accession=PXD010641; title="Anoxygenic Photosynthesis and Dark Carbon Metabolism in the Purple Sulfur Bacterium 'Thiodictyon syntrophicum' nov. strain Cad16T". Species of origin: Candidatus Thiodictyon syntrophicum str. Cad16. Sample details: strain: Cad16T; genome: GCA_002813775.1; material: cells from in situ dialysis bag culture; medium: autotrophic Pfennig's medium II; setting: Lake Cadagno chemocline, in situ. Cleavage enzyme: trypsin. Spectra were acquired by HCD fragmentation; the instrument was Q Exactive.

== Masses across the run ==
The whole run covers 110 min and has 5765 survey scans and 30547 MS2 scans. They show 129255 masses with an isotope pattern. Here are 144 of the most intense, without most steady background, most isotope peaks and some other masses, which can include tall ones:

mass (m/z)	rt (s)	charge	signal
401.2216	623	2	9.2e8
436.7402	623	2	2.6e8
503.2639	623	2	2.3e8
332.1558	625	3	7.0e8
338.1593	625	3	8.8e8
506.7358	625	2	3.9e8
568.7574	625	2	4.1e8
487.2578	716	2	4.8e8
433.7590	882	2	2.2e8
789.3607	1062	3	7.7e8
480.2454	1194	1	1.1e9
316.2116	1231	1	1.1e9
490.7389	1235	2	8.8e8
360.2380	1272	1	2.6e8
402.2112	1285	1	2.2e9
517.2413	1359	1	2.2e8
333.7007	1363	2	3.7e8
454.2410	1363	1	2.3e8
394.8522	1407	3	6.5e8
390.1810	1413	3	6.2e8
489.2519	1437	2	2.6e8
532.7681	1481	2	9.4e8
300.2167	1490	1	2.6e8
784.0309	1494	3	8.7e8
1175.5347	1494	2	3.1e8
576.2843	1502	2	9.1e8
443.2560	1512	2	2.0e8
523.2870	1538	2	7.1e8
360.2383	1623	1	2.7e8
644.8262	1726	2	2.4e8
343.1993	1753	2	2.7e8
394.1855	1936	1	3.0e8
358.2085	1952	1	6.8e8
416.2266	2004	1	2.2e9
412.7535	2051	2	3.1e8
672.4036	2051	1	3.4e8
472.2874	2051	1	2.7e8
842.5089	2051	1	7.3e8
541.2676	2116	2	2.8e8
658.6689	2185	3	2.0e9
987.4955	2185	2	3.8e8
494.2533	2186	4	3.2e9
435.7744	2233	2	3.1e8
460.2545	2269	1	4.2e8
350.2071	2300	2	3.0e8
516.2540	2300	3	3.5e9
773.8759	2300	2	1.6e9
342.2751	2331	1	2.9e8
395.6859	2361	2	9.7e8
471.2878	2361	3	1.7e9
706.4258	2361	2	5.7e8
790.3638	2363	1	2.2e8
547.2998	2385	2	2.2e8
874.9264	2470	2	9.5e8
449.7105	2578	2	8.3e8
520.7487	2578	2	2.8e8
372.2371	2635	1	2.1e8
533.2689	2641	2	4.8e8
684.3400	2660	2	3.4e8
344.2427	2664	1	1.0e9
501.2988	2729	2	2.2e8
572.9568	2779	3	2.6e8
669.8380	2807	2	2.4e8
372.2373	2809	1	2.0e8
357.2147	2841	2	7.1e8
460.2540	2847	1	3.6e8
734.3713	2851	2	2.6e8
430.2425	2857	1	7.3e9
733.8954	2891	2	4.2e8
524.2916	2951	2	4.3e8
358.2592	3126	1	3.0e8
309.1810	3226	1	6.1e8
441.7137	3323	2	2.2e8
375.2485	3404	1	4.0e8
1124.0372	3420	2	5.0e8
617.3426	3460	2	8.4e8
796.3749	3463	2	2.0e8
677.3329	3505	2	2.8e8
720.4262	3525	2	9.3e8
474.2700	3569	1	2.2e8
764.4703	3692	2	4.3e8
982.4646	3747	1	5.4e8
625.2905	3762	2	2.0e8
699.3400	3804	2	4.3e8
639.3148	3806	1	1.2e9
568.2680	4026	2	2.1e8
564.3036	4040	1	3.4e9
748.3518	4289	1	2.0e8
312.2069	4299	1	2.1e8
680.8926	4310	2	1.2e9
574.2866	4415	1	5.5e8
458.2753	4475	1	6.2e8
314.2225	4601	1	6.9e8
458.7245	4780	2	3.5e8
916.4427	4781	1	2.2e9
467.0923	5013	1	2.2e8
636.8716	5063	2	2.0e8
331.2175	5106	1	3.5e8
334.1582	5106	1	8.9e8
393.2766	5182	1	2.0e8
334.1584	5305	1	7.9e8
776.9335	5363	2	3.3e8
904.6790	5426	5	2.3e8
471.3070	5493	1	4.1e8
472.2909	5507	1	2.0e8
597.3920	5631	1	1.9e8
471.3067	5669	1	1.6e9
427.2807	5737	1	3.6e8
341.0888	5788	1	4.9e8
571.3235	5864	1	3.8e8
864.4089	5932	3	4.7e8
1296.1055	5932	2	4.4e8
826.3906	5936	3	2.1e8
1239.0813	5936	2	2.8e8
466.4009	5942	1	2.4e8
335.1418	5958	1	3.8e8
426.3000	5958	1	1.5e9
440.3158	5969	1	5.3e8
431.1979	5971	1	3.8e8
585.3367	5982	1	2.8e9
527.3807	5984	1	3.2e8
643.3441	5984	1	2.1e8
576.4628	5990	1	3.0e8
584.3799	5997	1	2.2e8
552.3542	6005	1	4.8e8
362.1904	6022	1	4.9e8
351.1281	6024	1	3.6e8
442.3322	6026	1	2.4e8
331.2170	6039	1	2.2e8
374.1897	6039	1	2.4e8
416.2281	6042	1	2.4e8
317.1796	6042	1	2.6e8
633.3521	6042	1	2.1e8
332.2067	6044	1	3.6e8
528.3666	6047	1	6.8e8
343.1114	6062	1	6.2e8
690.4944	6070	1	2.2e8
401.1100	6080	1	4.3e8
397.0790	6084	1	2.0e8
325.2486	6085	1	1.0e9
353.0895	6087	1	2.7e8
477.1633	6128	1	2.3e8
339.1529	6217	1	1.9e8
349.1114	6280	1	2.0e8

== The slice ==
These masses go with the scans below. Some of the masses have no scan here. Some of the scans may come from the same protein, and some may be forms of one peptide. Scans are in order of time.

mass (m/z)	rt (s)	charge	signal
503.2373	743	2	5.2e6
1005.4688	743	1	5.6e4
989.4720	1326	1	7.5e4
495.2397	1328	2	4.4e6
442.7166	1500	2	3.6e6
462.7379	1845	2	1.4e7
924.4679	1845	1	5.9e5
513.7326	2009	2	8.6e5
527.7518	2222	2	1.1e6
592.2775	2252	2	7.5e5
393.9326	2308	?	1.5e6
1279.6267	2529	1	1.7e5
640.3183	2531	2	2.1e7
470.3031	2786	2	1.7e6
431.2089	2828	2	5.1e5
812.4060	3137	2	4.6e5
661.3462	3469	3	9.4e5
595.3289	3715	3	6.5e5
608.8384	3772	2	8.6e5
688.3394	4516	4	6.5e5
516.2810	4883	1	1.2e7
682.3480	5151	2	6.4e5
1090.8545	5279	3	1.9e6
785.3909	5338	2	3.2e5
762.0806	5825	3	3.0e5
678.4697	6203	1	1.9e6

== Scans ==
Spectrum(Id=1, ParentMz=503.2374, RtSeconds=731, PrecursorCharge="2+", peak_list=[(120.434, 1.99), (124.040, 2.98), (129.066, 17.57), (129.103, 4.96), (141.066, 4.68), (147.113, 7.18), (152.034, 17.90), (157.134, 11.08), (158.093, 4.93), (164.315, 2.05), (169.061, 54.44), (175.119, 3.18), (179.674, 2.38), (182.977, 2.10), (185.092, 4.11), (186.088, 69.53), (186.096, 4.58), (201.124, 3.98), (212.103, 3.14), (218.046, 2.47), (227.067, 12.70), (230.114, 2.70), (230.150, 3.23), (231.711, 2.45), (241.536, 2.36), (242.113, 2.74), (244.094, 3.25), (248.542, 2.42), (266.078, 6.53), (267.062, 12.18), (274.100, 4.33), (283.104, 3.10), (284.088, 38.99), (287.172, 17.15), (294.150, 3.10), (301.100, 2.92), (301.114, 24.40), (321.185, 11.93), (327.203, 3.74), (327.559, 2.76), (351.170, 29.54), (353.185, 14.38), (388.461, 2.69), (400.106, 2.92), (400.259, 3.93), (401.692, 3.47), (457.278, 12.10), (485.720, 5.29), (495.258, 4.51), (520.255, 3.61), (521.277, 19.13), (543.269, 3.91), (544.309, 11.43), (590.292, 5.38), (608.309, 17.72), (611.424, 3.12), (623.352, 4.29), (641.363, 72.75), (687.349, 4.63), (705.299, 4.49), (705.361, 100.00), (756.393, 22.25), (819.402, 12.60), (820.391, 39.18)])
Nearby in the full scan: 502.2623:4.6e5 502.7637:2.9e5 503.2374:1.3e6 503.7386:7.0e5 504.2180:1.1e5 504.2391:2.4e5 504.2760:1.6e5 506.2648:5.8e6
Possible identities: {"GQDPSGIGM[Oxidation]K": "very strong"}
From: Sulfurtransferase TusC (THSYN_22530, A0A2K8UCY9, Candidatus Thiodictyon)
Annotation: y1-H2O+ (129.103), y1+ (147.113), a2+ (158.093), b2-NH3+ (169.061), int. PS (185.092), b2+ (186.088), y2-CH4SO+ (230.150), int. PSG (242.113), int. QD (244.094), b3-H2O+ (283.104), b3-NH3+ (284.088), y3-CH4SO+ (287.172), y2+ (294.150), b3+ (301.114), y7-CH4SO++ (321.185), y3+ (351.170), y7++ (353.185), y4-CH4SO+ (400.259), y8-H2O++ (401.692), y5-CH4SO+ (457.278), y5+ (521.277), y6-CH4SO+ (544.309), y6+ (608.309), y7-CH4SO+ (641.363), y7-H2O+ (687.349), y7+ (705.361), y8-CH4SO+ (756.393), y8+ (820.391)

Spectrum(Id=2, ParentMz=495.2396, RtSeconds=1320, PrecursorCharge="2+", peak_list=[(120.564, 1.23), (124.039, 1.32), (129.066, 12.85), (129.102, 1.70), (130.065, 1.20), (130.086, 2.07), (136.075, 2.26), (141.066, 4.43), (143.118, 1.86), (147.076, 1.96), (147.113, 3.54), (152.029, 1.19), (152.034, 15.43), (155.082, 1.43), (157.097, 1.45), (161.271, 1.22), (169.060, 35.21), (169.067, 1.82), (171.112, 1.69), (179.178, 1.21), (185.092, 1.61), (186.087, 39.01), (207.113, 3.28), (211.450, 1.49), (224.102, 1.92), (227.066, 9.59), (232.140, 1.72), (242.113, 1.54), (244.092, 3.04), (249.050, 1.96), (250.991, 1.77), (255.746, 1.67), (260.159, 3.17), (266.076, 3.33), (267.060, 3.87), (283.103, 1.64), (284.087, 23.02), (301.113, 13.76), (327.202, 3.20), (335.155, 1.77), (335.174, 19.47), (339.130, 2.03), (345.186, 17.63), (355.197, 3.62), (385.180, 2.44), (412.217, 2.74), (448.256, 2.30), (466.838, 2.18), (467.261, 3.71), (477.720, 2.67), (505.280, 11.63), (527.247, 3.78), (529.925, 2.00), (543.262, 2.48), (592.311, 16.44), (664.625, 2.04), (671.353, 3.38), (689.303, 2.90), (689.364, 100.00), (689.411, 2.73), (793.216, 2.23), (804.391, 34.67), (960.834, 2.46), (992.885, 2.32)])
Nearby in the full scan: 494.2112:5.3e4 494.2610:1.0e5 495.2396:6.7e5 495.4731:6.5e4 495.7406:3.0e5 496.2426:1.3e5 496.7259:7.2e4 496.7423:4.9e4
Relative to scan 1, this peptide measures about 16.00 Da lighter. Shared peaks include that scan's b2+, b3+ and y1+. Shifted by that mass, divided by the ion's charge: scan 1's y3+ to 335.174, y5+ to 505.280, y6+ to 592.311, y7+ to 689.364, y7++ to 345.186.
Possible identities: {"GQDPSGIGMK": "very strong"}
From: Sulfurtransferase TusC (THSYN_22530, A0A2K8UCY9, Candidatus Thiodictyon)
Annotation: y1-H2O+ (129.102), y1-NH3+ (130.086), int. GI-CO (143.118), y1+ (147.113), int. PS-CO (157.097), b2-NH3+ (169.060), int. GI (171.112), int. PS (185.092), b2+ (186.087), int. PSG-H2O (224.102), int. PSG (242.113), int. QD (244.092), b3-H2O+ (283.103), b3-NH3+ (284.087), b3+ (301.113), y3+ (335.174), y7++ (345.186), int. PSGI (355.197), int. PSGIG (412.217), y4+ (448.256), y5+ (505.280), int. PSGIGM (543.262), y6+ (592.311), y7-H2O+ (671.353), y7+ (689.364), y8+ (804.391)

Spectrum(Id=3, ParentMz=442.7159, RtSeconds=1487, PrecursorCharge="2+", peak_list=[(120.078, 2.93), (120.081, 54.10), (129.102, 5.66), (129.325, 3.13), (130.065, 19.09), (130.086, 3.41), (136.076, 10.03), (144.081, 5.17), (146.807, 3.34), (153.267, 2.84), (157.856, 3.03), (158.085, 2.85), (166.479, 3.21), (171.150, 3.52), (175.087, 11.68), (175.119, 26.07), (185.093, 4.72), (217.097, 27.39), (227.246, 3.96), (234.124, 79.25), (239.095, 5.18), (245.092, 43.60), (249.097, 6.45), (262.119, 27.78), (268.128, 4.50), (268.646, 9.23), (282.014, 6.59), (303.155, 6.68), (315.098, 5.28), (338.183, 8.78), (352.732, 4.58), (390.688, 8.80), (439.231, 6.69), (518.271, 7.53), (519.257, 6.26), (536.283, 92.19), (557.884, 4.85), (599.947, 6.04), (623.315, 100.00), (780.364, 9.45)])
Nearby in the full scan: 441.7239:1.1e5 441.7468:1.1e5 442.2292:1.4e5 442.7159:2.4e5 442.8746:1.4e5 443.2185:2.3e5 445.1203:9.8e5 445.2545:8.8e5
Possible identities: {"NFSPTYR": "very strong"}
From: Sulfurtransferase TusC (THSYN_22530, A0A2K8UCY9, Candidatus Thiodictyon)
Annotation: imm(F) (120.081), imm(Y) (136.076), y1+ (175.119), int. SP (185.093), a2+ (234.124), b2-NH3+ (245.092), b2+ (262.119), y4++ (268.646), y5-H2O++ (303.155), y2+ (338.183), y3+ (439.231), y4-H2O+ (518.271), y4-NH3+ (519.257), y4+ (536.283), y5+ (623.315)

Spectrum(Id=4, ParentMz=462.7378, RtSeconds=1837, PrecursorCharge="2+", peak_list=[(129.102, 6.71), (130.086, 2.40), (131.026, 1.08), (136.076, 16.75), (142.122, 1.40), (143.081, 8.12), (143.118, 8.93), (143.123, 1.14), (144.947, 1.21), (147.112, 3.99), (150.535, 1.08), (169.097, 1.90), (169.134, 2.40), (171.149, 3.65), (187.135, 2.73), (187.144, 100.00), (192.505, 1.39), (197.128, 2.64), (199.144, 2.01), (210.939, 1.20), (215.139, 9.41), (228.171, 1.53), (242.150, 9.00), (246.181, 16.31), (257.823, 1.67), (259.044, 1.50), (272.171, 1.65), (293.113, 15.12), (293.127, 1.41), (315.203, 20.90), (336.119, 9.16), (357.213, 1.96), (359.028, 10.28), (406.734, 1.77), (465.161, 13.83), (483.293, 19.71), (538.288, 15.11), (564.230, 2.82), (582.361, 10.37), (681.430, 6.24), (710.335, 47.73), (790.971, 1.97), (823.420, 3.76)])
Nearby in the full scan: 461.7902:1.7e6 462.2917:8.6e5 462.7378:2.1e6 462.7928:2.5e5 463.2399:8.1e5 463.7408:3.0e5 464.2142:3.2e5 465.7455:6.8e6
Possible identities: {"TLGDYEVK": "very strong"}
From: Sulfurtransferase TusC (THSYN_22530, A0A2K8UCY9, Candidatus Thiodictyon)
Annotation: y1-H2O+ (129.102), y1-NH3+ (130.086), imm(Y) (136.076), y1+ (147.112), a2+ (187.144), b2-H2O+ (197.128), b2+ (215.139), y2-H2O+ (228.171), y2+ (246.181), int. YE (293.113), int. GDY (336.119), y3-H2O+ (357.213), int. GDYE (465.161), y4+ (538.288), y6+ (710.335), y7+ (823.420)

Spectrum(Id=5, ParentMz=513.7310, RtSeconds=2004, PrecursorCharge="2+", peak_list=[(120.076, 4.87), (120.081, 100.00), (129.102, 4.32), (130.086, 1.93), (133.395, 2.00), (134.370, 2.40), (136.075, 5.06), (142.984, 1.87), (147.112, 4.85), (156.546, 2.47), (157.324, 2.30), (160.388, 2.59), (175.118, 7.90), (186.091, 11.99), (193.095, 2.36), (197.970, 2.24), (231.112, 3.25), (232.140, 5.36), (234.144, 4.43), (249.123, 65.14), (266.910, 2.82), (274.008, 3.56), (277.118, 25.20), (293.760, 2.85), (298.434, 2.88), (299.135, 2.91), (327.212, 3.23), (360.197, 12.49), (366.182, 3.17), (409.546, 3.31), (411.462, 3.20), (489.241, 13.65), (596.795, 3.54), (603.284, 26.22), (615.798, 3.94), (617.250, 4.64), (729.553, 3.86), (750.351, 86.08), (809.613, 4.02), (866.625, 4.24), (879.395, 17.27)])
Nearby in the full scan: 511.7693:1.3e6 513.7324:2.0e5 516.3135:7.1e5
Possible identities: {"FEFNEQGR": "strong"}
From: Ribonuclease R (rnr, A0A2K8UGD3, Candidatus Thiodictyon)
Annotation: imm(F) (120.081), y1+ (175.118), y2+ (232.140), a2+ (249.123), b2+ (277.118), y3+ (360.197), y4+ (489.241), y5+ (603.284), y6+ (750.351), y7+ (879.395)

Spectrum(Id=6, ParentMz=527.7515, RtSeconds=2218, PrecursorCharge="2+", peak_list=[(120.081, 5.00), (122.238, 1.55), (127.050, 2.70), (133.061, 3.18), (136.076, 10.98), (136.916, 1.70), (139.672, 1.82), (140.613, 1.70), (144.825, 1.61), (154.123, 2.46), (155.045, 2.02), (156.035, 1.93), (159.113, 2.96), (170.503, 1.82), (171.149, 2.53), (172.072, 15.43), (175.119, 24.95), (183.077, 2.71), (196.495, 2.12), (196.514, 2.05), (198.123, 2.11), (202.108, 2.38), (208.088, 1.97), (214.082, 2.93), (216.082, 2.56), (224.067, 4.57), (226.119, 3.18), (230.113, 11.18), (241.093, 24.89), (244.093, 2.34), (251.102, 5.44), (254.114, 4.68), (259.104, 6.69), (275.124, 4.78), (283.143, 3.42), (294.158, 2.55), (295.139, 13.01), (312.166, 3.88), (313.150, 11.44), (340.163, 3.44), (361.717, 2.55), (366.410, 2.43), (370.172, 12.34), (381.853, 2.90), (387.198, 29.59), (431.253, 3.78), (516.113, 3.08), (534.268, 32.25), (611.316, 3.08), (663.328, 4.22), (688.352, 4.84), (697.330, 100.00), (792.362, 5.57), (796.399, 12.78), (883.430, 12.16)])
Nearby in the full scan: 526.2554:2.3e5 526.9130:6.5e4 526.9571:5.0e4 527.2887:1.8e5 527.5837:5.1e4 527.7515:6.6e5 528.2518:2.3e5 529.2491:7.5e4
Possible identities: {"GNSVYFPDR": "very strong"}
From: Ribonuclease R (rnr, A0A2K8UGD3, Candidatus Thiodictyon)
Annotation: imm(F) (120.081), imm(Y) (136.076), b2-NH3+ (155.045), b2+ (172.072), y1+ (175.119), b3-H2O+ (241.093), b3+ (259.104), b4-H2O+ (340.163), y3-NH3+ (370.172), y3+ (387.198), y4+ (534.268), y5+ (697.330), y6+ (796.399), y7+ (883.430)

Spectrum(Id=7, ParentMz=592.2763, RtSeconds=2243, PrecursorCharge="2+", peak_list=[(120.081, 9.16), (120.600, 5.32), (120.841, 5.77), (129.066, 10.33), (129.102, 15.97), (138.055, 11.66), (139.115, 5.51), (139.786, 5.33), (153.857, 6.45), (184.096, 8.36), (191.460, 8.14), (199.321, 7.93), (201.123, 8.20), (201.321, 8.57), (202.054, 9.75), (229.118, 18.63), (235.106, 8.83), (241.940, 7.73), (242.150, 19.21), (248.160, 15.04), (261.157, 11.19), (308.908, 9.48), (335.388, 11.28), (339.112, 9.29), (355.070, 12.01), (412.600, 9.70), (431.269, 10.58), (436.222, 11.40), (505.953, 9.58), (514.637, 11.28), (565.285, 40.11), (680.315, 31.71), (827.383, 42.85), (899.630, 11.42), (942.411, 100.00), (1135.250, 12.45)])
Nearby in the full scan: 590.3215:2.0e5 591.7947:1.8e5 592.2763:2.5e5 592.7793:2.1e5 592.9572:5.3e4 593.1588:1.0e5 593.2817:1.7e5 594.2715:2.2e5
Possible identities: {"GAIDFDSTETK": "very strong"}
From: Ribonuclease R (rnr, A0A2K8UGD3, Candidatus Thiodictyon)
Annotation: imm(F) (120.081), b2+ (129.066), y1-H2O+ (129.102), int. ID-CO (201.123), int. ID (229.118), b3+ (242.150), y2+ (248.160), y5+ (565.285), y6+ (680.315), y7+ (827.383), y8+ (942.411)

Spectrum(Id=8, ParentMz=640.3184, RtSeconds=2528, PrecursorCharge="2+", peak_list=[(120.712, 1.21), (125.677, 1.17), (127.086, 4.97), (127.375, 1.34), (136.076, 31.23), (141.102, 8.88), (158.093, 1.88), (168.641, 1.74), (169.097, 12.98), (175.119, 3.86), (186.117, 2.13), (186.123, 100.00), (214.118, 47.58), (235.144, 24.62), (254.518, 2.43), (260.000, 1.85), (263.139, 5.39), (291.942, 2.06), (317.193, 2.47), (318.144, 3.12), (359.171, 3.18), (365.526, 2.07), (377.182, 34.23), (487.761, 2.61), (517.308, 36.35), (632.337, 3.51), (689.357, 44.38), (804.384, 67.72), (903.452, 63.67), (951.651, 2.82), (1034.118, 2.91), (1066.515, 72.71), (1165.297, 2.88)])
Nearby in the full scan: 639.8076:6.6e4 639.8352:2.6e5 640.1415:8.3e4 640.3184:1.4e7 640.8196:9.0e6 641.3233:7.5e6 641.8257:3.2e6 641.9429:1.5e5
Possible identities: {"NVYVDGDSLAAR": "very strong"}
From: Sulfurtransferase TusC (THSYN_22530, A0A2K8UCY9, Candidatus Thiodictyon)
Annotation: imm(Y) (136.076), y1-NH3+ (158.093), y1+ (175.119), a2+ (186.123), b2+ (214.118), int. VY-CO (235.144), int. VY (263.139), y3+ (317.193), b3-H2O+ (359.171), b3+ (377.182), y5+ (517.308), y6+ (632.337), y7+ (689.357), y8+ (804.384), y9+ (903.452), y10+ (1066.515)

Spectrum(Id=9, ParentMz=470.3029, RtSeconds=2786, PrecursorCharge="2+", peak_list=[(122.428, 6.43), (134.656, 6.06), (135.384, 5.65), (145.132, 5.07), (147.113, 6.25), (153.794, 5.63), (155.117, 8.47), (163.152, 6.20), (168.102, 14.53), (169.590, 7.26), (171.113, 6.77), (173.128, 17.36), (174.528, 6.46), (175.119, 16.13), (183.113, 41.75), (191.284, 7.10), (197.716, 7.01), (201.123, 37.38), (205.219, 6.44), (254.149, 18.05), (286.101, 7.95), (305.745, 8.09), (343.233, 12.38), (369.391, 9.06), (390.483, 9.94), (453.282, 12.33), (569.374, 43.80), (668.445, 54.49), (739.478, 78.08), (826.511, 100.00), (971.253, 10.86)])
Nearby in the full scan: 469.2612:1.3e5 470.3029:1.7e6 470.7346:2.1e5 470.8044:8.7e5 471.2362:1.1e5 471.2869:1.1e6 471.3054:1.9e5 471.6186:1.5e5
Possible identities: {"ISAVVPVVR": "very strong"}
From: Ribonuclease R (rnr, A0A2K8UGD3, Candidatus Thiodictyon)
Annotation: int. AV (171.113), a2+ (173.128), y1+ (175.119), b2-H2O+ (183.113), b2+ (201.123), b3-H2O+ (254.149), y4-NH3+ (453.282), y5+ (569.374), y6+ (668.445), y7+ (739.478), y8+ (826.511)

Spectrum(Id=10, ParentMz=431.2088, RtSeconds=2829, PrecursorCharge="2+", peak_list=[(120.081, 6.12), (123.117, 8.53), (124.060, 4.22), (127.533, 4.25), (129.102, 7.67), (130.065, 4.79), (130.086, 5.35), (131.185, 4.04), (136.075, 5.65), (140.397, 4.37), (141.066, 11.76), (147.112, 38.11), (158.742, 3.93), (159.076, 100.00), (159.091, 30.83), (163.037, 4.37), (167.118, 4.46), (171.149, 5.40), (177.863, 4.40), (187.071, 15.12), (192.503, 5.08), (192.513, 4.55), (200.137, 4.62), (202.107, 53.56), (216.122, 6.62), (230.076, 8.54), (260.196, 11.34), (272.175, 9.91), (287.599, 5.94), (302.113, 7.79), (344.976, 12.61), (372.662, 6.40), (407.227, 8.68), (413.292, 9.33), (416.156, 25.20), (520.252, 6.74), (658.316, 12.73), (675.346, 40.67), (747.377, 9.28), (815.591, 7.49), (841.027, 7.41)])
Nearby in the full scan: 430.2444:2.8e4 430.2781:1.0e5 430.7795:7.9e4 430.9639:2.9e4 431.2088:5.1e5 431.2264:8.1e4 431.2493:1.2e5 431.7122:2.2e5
Possible identities: no reliable match

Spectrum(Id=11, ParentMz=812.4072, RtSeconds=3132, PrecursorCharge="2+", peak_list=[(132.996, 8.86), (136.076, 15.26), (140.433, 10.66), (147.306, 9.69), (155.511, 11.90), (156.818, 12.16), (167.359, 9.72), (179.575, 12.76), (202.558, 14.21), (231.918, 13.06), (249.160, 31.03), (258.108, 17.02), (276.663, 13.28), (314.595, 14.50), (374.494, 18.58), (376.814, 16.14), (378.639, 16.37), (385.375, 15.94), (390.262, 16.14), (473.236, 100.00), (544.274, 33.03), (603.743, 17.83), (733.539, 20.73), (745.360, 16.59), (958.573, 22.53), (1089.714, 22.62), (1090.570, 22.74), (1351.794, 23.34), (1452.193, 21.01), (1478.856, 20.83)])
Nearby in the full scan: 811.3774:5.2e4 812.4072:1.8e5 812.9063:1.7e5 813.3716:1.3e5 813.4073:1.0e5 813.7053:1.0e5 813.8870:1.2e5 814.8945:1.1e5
Possible identities: {"LYQESGVGFVAPDNK": "weak"}
From: Ribonuclease R (rnr, A0A2K8UGD3, Candidatus Thiodictyon), if the peptide is right
Annotation: imm(Y) (136.076), a2+ (249.160), y4+ (473.236), y5+ (544.274), y11+ (1090.570)

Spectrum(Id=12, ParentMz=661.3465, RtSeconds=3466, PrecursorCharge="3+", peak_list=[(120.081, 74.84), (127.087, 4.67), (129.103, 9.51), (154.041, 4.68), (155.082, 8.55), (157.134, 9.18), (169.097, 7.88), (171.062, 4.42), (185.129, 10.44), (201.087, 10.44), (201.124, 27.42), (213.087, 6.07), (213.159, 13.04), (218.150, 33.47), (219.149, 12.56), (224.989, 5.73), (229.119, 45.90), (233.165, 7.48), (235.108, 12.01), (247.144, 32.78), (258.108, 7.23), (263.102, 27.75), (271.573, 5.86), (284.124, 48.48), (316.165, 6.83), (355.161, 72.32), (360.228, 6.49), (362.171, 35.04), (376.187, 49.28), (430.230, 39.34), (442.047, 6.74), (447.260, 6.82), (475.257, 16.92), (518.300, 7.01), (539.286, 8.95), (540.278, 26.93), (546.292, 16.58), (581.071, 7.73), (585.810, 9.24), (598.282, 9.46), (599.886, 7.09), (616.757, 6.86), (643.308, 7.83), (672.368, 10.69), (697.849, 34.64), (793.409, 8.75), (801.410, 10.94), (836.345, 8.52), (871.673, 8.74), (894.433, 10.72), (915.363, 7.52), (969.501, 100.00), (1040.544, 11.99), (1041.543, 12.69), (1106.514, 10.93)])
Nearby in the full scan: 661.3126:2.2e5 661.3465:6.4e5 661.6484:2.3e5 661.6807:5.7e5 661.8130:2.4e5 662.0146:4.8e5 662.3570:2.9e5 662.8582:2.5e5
Possible identities: {"IDFVLAPGEAPAEGGKPDAK": "very strong"}
From: Ribonuclease R (rnr, A0A2K8UGD3, Candidatus Thiodictyon)
Annotation: imm(F) (120.081), int. PG-CO (127.087), y1-H2O+ (129.103), int. PG (155.082), int. LA-CO (157.134), int. AP (169.097), int. LA (185.129), int. EA (201.087), a2+ (201.124), int. PD (213.087), int. VL (213.159), y2+ (218.150), int. FV-CO (219.149), b2+ (229.119), int. DF-CO (235.108), int. FV (247.144), int. GEA (258.108), int. DF (263.102), int. PGE (284.124), int. APGE (355.161), int. FVL (360.228), int. DFV (362.171), b3+ (376.187), y4+ (430.230), a4+ (447.260), b4+ (475.257), int. PAEGGK (540.278), y7+ (672.368), y15++ (697.849), y8+ (801.410), y10+ (969.501), y11+ (1040.544), y11+ isotope (1041.543)

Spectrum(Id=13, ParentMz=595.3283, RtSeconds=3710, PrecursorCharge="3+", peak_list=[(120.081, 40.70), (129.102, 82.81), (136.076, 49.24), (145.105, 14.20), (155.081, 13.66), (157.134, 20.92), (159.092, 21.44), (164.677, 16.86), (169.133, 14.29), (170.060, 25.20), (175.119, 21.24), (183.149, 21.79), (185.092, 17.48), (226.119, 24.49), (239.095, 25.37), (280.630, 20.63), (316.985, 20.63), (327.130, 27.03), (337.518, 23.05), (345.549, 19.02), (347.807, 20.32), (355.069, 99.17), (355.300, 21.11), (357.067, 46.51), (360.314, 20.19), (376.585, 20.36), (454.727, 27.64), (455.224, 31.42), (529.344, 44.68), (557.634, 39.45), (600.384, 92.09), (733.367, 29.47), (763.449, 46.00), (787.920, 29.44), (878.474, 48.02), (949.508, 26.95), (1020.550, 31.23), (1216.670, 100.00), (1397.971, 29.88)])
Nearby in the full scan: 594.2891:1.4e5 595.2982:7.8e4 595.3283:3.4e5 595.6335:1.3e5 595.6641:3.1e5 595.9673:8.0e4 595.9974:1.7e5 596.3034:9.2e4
Possible identities: {"LPGGDKPVAADYAQLLR": "very strong"}
From: Ribonuclease R (rnr, A0A2K8UGD3, Candidatus Thiodictyon)
Annotation: imm(Y) (136.076), y1+ (175.119), a2+ (183.149), int. PGGD (327.130), int. PGGDK (455.224), y4+ (529.344), y16+++ (557.634), y5+ (600.384), y6+ (763.449), y7+ (878.474), y8+ (949.508), y9+ (1020.550), y11+ (1216.670)

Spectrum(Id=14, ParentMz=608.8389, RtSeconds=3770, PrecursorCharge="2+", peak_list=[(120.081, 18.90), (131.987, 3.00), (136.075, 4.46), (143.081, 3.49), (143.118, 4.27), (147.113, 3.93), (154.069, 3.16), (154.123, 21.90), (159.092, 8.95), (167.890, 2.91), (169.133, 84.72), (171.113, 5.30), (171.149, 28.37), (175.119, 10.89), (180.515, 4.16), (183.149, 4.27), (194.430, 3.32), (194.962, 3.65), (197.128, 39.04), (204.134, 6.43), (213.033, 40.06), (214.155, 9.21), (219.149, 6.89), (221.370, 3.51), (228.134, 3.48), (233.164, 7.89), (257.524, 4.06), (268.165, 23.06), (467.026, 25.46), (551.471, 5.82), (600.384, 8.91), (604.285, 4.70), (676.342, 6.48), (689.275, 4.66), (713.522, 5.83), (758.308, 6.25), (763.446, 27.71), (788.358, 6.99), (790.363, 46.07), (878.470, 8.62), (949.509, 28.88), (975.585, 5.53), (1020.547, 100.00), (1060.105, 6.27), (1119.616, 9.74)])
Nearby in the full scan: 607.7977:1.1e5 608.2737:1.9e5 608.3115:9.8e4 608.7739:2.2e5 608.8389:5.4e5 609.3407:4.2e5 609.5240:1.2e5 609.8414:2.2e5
Relative to scan 13, the neutral mass is about 567.30 Da lighter. The peaks in common include that scan's y1+, y5+, y6+, y7+, y8+ and y9+.
Possible identities: {"PVAADYAQLLR": "very strong"}
From: Ribonuclease R (rnr, A0A2K8UGD3, Candidatus Thiodictyon)
Annotation: imm(Y) (136.075), int. AA (143.081), int. VA-CO (143.118), a2+ (169.133), int. VA (171.113), y1+ (175.119), b2+ (197.128), b3+ (268.165), y5+ (600.384), y6+ (763.446), y7+ (878.470), y8+ (949.509), y9+ (1020.547), y10+ (1119.616)

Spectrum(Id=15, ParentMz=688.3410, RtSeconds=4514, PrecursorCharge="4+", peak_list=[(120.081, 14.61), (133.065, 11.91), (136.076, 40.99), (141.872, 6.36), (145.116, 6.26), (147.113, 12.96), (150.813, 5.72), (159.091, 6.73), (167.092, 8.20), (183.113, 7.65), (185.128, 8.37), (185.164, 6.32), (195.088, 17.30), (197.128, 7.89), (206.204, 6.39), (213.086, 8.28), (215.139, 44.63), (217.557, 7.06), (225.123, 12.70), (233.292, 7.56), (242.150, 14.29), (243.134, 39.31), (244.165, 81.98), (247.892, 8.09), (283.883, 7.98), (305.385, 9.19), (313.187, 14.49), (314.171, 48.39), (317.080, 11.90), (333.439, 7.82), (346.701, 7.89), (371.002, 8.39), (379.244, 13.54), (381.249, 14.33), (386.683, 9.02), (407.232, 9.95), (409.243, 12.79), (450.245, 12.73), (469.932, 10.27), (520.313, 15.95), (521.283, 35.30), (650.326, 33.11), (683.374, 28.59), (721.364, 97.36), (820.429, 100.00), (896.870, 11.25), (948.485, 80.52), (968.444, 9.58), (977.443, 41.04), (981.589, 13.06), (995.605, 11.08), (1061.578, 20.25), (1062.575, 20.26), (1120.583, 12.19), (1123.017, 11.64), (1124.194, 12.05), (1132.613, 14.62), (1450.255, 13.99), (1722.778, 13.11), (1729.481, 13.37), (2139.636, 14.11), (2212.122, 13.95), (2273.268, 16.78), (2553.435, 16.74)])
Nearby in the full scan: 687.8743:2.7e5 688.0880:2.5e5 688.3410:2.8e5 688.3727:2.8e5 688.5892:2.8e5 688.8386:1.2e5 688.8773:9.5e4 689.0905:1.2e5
Possible identities: {"VIGHPDGFGFVRPDDGGDDLYLYPK isolated at M+1": "strong"}
From: Ribonuclease R (rnr, A0A2K8UGD3, Candidatus Thiodictyon)
Annotation: imm(F) (120.081), imm(Y) (136.076), y1+ (147.113), a2+ (185.164), y2+ (244.165), y4+ (520.313), y5+ (683.374), b19++ (977.443)

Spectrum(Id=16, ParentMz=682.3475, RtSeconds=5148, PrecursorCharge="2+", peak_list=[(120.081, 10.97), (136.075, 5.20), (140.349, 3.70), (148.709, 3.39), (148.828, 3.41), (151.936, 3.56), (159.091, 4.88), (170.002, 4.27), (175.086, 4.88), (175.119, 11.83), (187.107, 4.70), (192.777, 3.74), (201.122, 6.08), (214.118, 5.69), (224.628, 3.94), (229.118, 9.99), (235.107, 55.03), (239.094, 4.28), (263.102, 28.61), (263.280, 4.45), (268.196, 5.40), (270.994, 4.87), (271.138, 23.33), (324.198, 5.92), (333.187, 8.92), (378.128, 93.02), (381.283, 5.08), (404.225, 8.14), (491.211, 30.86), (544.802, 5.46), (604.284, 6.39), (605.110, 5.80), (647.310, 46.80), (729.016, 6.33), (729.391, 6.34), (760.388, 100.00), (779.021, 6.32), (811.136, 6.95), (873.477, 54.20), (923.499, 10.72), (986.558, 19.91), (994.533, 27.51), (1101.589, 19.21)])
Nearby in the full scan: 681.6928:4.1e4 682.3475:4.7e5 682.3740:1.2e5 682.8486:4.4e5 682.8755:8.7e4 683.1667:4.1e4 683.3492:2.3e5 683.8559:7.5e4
Possible identities: {"DFDLLLNEAASR": "very strong"}
From: Enoyl-[acyl-carrier-protein] reductase [NADH] (THSYN_06285, A0A2K8U4T0, Candidatus Thiodictyon)
Annotation: imm(F) (120.081), y1+ (175.119), int. DL-CO (201.122), int. DL (229.118), a2+ (235.107), b2+ (263.102), y3+ (333.187), b3+ (378.128), y4+ (404.225), b4+ (491.211), y6+ (647.310), y7+ (760.388), y8+ (873.477), y9+ (986.558), y10+ (1101.589)

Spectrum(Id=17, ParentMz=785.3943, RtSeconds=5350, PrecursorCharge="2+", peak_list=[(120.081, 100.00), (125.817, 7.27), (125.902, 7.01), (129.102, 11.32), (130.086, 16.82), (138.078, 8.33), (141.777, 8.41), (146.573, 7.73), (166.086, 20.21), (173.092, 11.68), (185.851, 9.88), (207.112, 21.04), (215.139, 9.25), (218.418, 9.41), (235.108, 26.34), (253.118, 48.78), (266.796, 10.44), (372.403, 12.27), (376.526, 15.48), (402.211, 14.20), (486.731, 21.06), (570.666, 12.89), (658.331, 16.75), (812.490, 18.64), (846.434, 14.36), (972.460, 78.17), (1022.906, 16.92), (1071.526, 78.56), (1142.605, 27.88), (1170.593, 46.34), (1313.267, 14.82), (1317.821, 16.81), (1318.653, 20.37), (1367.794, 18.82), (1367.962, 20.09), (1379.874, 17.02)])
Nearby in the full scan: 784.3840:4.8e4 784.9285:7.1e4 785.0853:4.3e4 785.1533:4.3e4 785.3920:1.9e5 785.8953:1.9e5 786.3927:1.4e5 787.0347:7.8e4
Possible identities: {"GRELMAQADVVFSF": "strong"}
From: Sulfurtransferase TusC (THSYN_22530, A0A2K8UCY9, Candidatus Thiodictyon)
Annotation: imm(F) (120.081), y1+ (166.086), y2-H2O+ (235.108), y2+ (253.118), b9++ (486.731), b6+ (658.331), b9+ (972.460), b10+ (1071.526), a11+ (1142.605), b11+ (1170.593)

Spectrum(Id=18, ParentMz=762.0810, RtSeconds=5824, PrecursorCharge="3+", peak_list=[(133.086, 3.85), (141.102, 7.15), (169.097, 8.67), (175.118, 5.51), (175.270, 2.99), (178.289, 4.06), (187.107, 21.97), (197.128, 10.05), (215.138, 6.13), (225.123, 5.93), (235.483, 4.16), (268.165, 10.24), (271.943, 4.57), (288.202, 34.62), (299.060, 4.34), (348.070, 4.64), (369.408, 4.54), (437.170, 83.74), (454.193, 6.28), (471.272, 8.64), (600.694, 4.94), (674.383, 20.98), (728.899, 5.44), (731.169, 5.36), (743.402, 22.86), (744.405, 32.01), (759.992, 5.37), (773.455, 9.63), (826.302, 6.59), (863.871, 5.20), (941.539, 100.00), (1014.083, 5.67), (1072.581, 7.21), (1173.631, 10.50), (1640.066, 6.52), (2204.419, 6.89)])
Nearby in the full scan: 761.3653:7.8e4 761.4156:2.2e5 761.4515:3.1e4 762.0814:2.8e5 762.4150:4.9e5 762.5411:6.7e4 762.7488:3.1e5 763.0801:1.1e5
Possible identities: {"EIDGGLQTLALTMPAVVTADLR": "strong"}
From: Electron transfer flavoprotein subunit beta (THSYN_06240, A0A2K8U5C2, Candidatus Thiodictyon)
Annotation: int. PA-CO (141.102), int. PA (169.097), y1+ (175.118), a2+ (215.138), b2-H2O+ (225.123), int. PAV (268.165), y2+ (288.202), b5-H2O+ (454.193), y9++ (471.272), y6+ (674.383), y7+ (773.455), y9+ (941.539), y10+ (1072.581), y11+ (1173.631)

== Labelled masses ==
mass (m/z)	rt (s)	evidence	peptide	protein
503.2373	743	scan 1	GQDPSGIGM[Oxidation]K	Sulfurtransferase TusC (A0A2K8UCY9)
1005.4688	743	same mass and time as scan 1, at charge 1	GQDPSGIGM[Oxidation]K	Sulfurtransferase TusC (A0A2K8UCY9)
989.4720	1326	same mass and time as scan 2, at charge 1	GQDPSGIGMK	Sulfurtransferase TusC (A0A2K8UCY9)
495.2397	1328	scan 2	GQDPSGIGMK	Sulfurtransferase TusC (A0A2K8UCY9)
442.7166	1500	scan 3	NFSPTYR	Sulfurtransferase TusC (A0A2K8UCY9)
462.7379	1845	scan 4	TLGDYEVK	Sulfurtransferase TusC (A0A2K8UCY9)
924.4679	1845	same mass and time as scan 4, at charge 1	TLGDYEVK	Sulfurtransferase TusC (A0A2K8UCY9)
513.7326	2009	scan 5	FEFNEQGR	rnr
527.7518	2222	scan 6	GNSVYFPDR	rnr
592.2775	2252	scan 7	GAIDFDSTETK	rnr
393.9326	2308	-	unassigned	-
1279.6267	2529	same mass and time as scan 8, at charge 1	NVYVDGDSLAAR	Sulfurtransferase TusC (A0A2K8UCY9)
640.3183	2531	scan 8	NVYVDGDSLAAR	Sulfurtransferase TusC (A0A2K8UCY9)
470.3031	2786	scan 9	ISAVVPVVR	rnr
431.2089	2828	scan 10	unassigned	-
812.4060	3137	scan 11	LYQESGVGFVAPDNK (uncertain)	rnr, if the peptide is right
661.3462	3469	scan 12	IDFVLAPGEAPAEGGKPDAK	rnr
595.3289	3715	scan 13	LPGGDKPVAADYAQLLR	rnr
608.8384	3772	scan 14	PVAADYAQLLR	rnr
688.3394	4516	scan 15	VIGHPDGFGFVRPDDGGDDLYLYPK isolated at M+1	rnr
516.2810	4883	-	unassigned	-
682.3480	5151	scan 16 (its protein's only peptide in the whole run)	DFDLLLNEAASR	Enoyl-[acyl-carrier-protein] reductase [NADH] (A0A2K8U4T0) (rests on one peptide)
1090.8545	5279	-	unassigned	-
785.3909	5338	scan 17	GRELMAQADVVFSF	Sulfurtransferase TusC (A0A2K8UCY9)
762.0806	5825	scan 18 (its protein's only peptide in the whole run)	EIDGGLQTLALTMPAVVTADLR	Electron transfer flavoprotein subunit beta (A0A2K8U5C2) (rests on one peptide)
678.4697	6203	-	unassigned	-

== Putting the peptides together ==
- Scans 1, 2, 3, 4, 8 and 17: 5 peptides of Sulfurtransferase TusC (THSYN_22530, A0A2K8UCY9, Candidatus Thiodictyon). These scans cover residues 54-90 and 123-136 of its 136 residues.
- Scans 5, 6, 7, 9, 12, 13, 14 and 15: 8 peptides of Ribonuclease R (rnr, A0A2K8UGD3, Candidatus Thiodictyon). These scans cover residues 120-144, 350-358, 456-483, 539-555 and 743-762 of its 768 residues. Scan 11 may belong here too.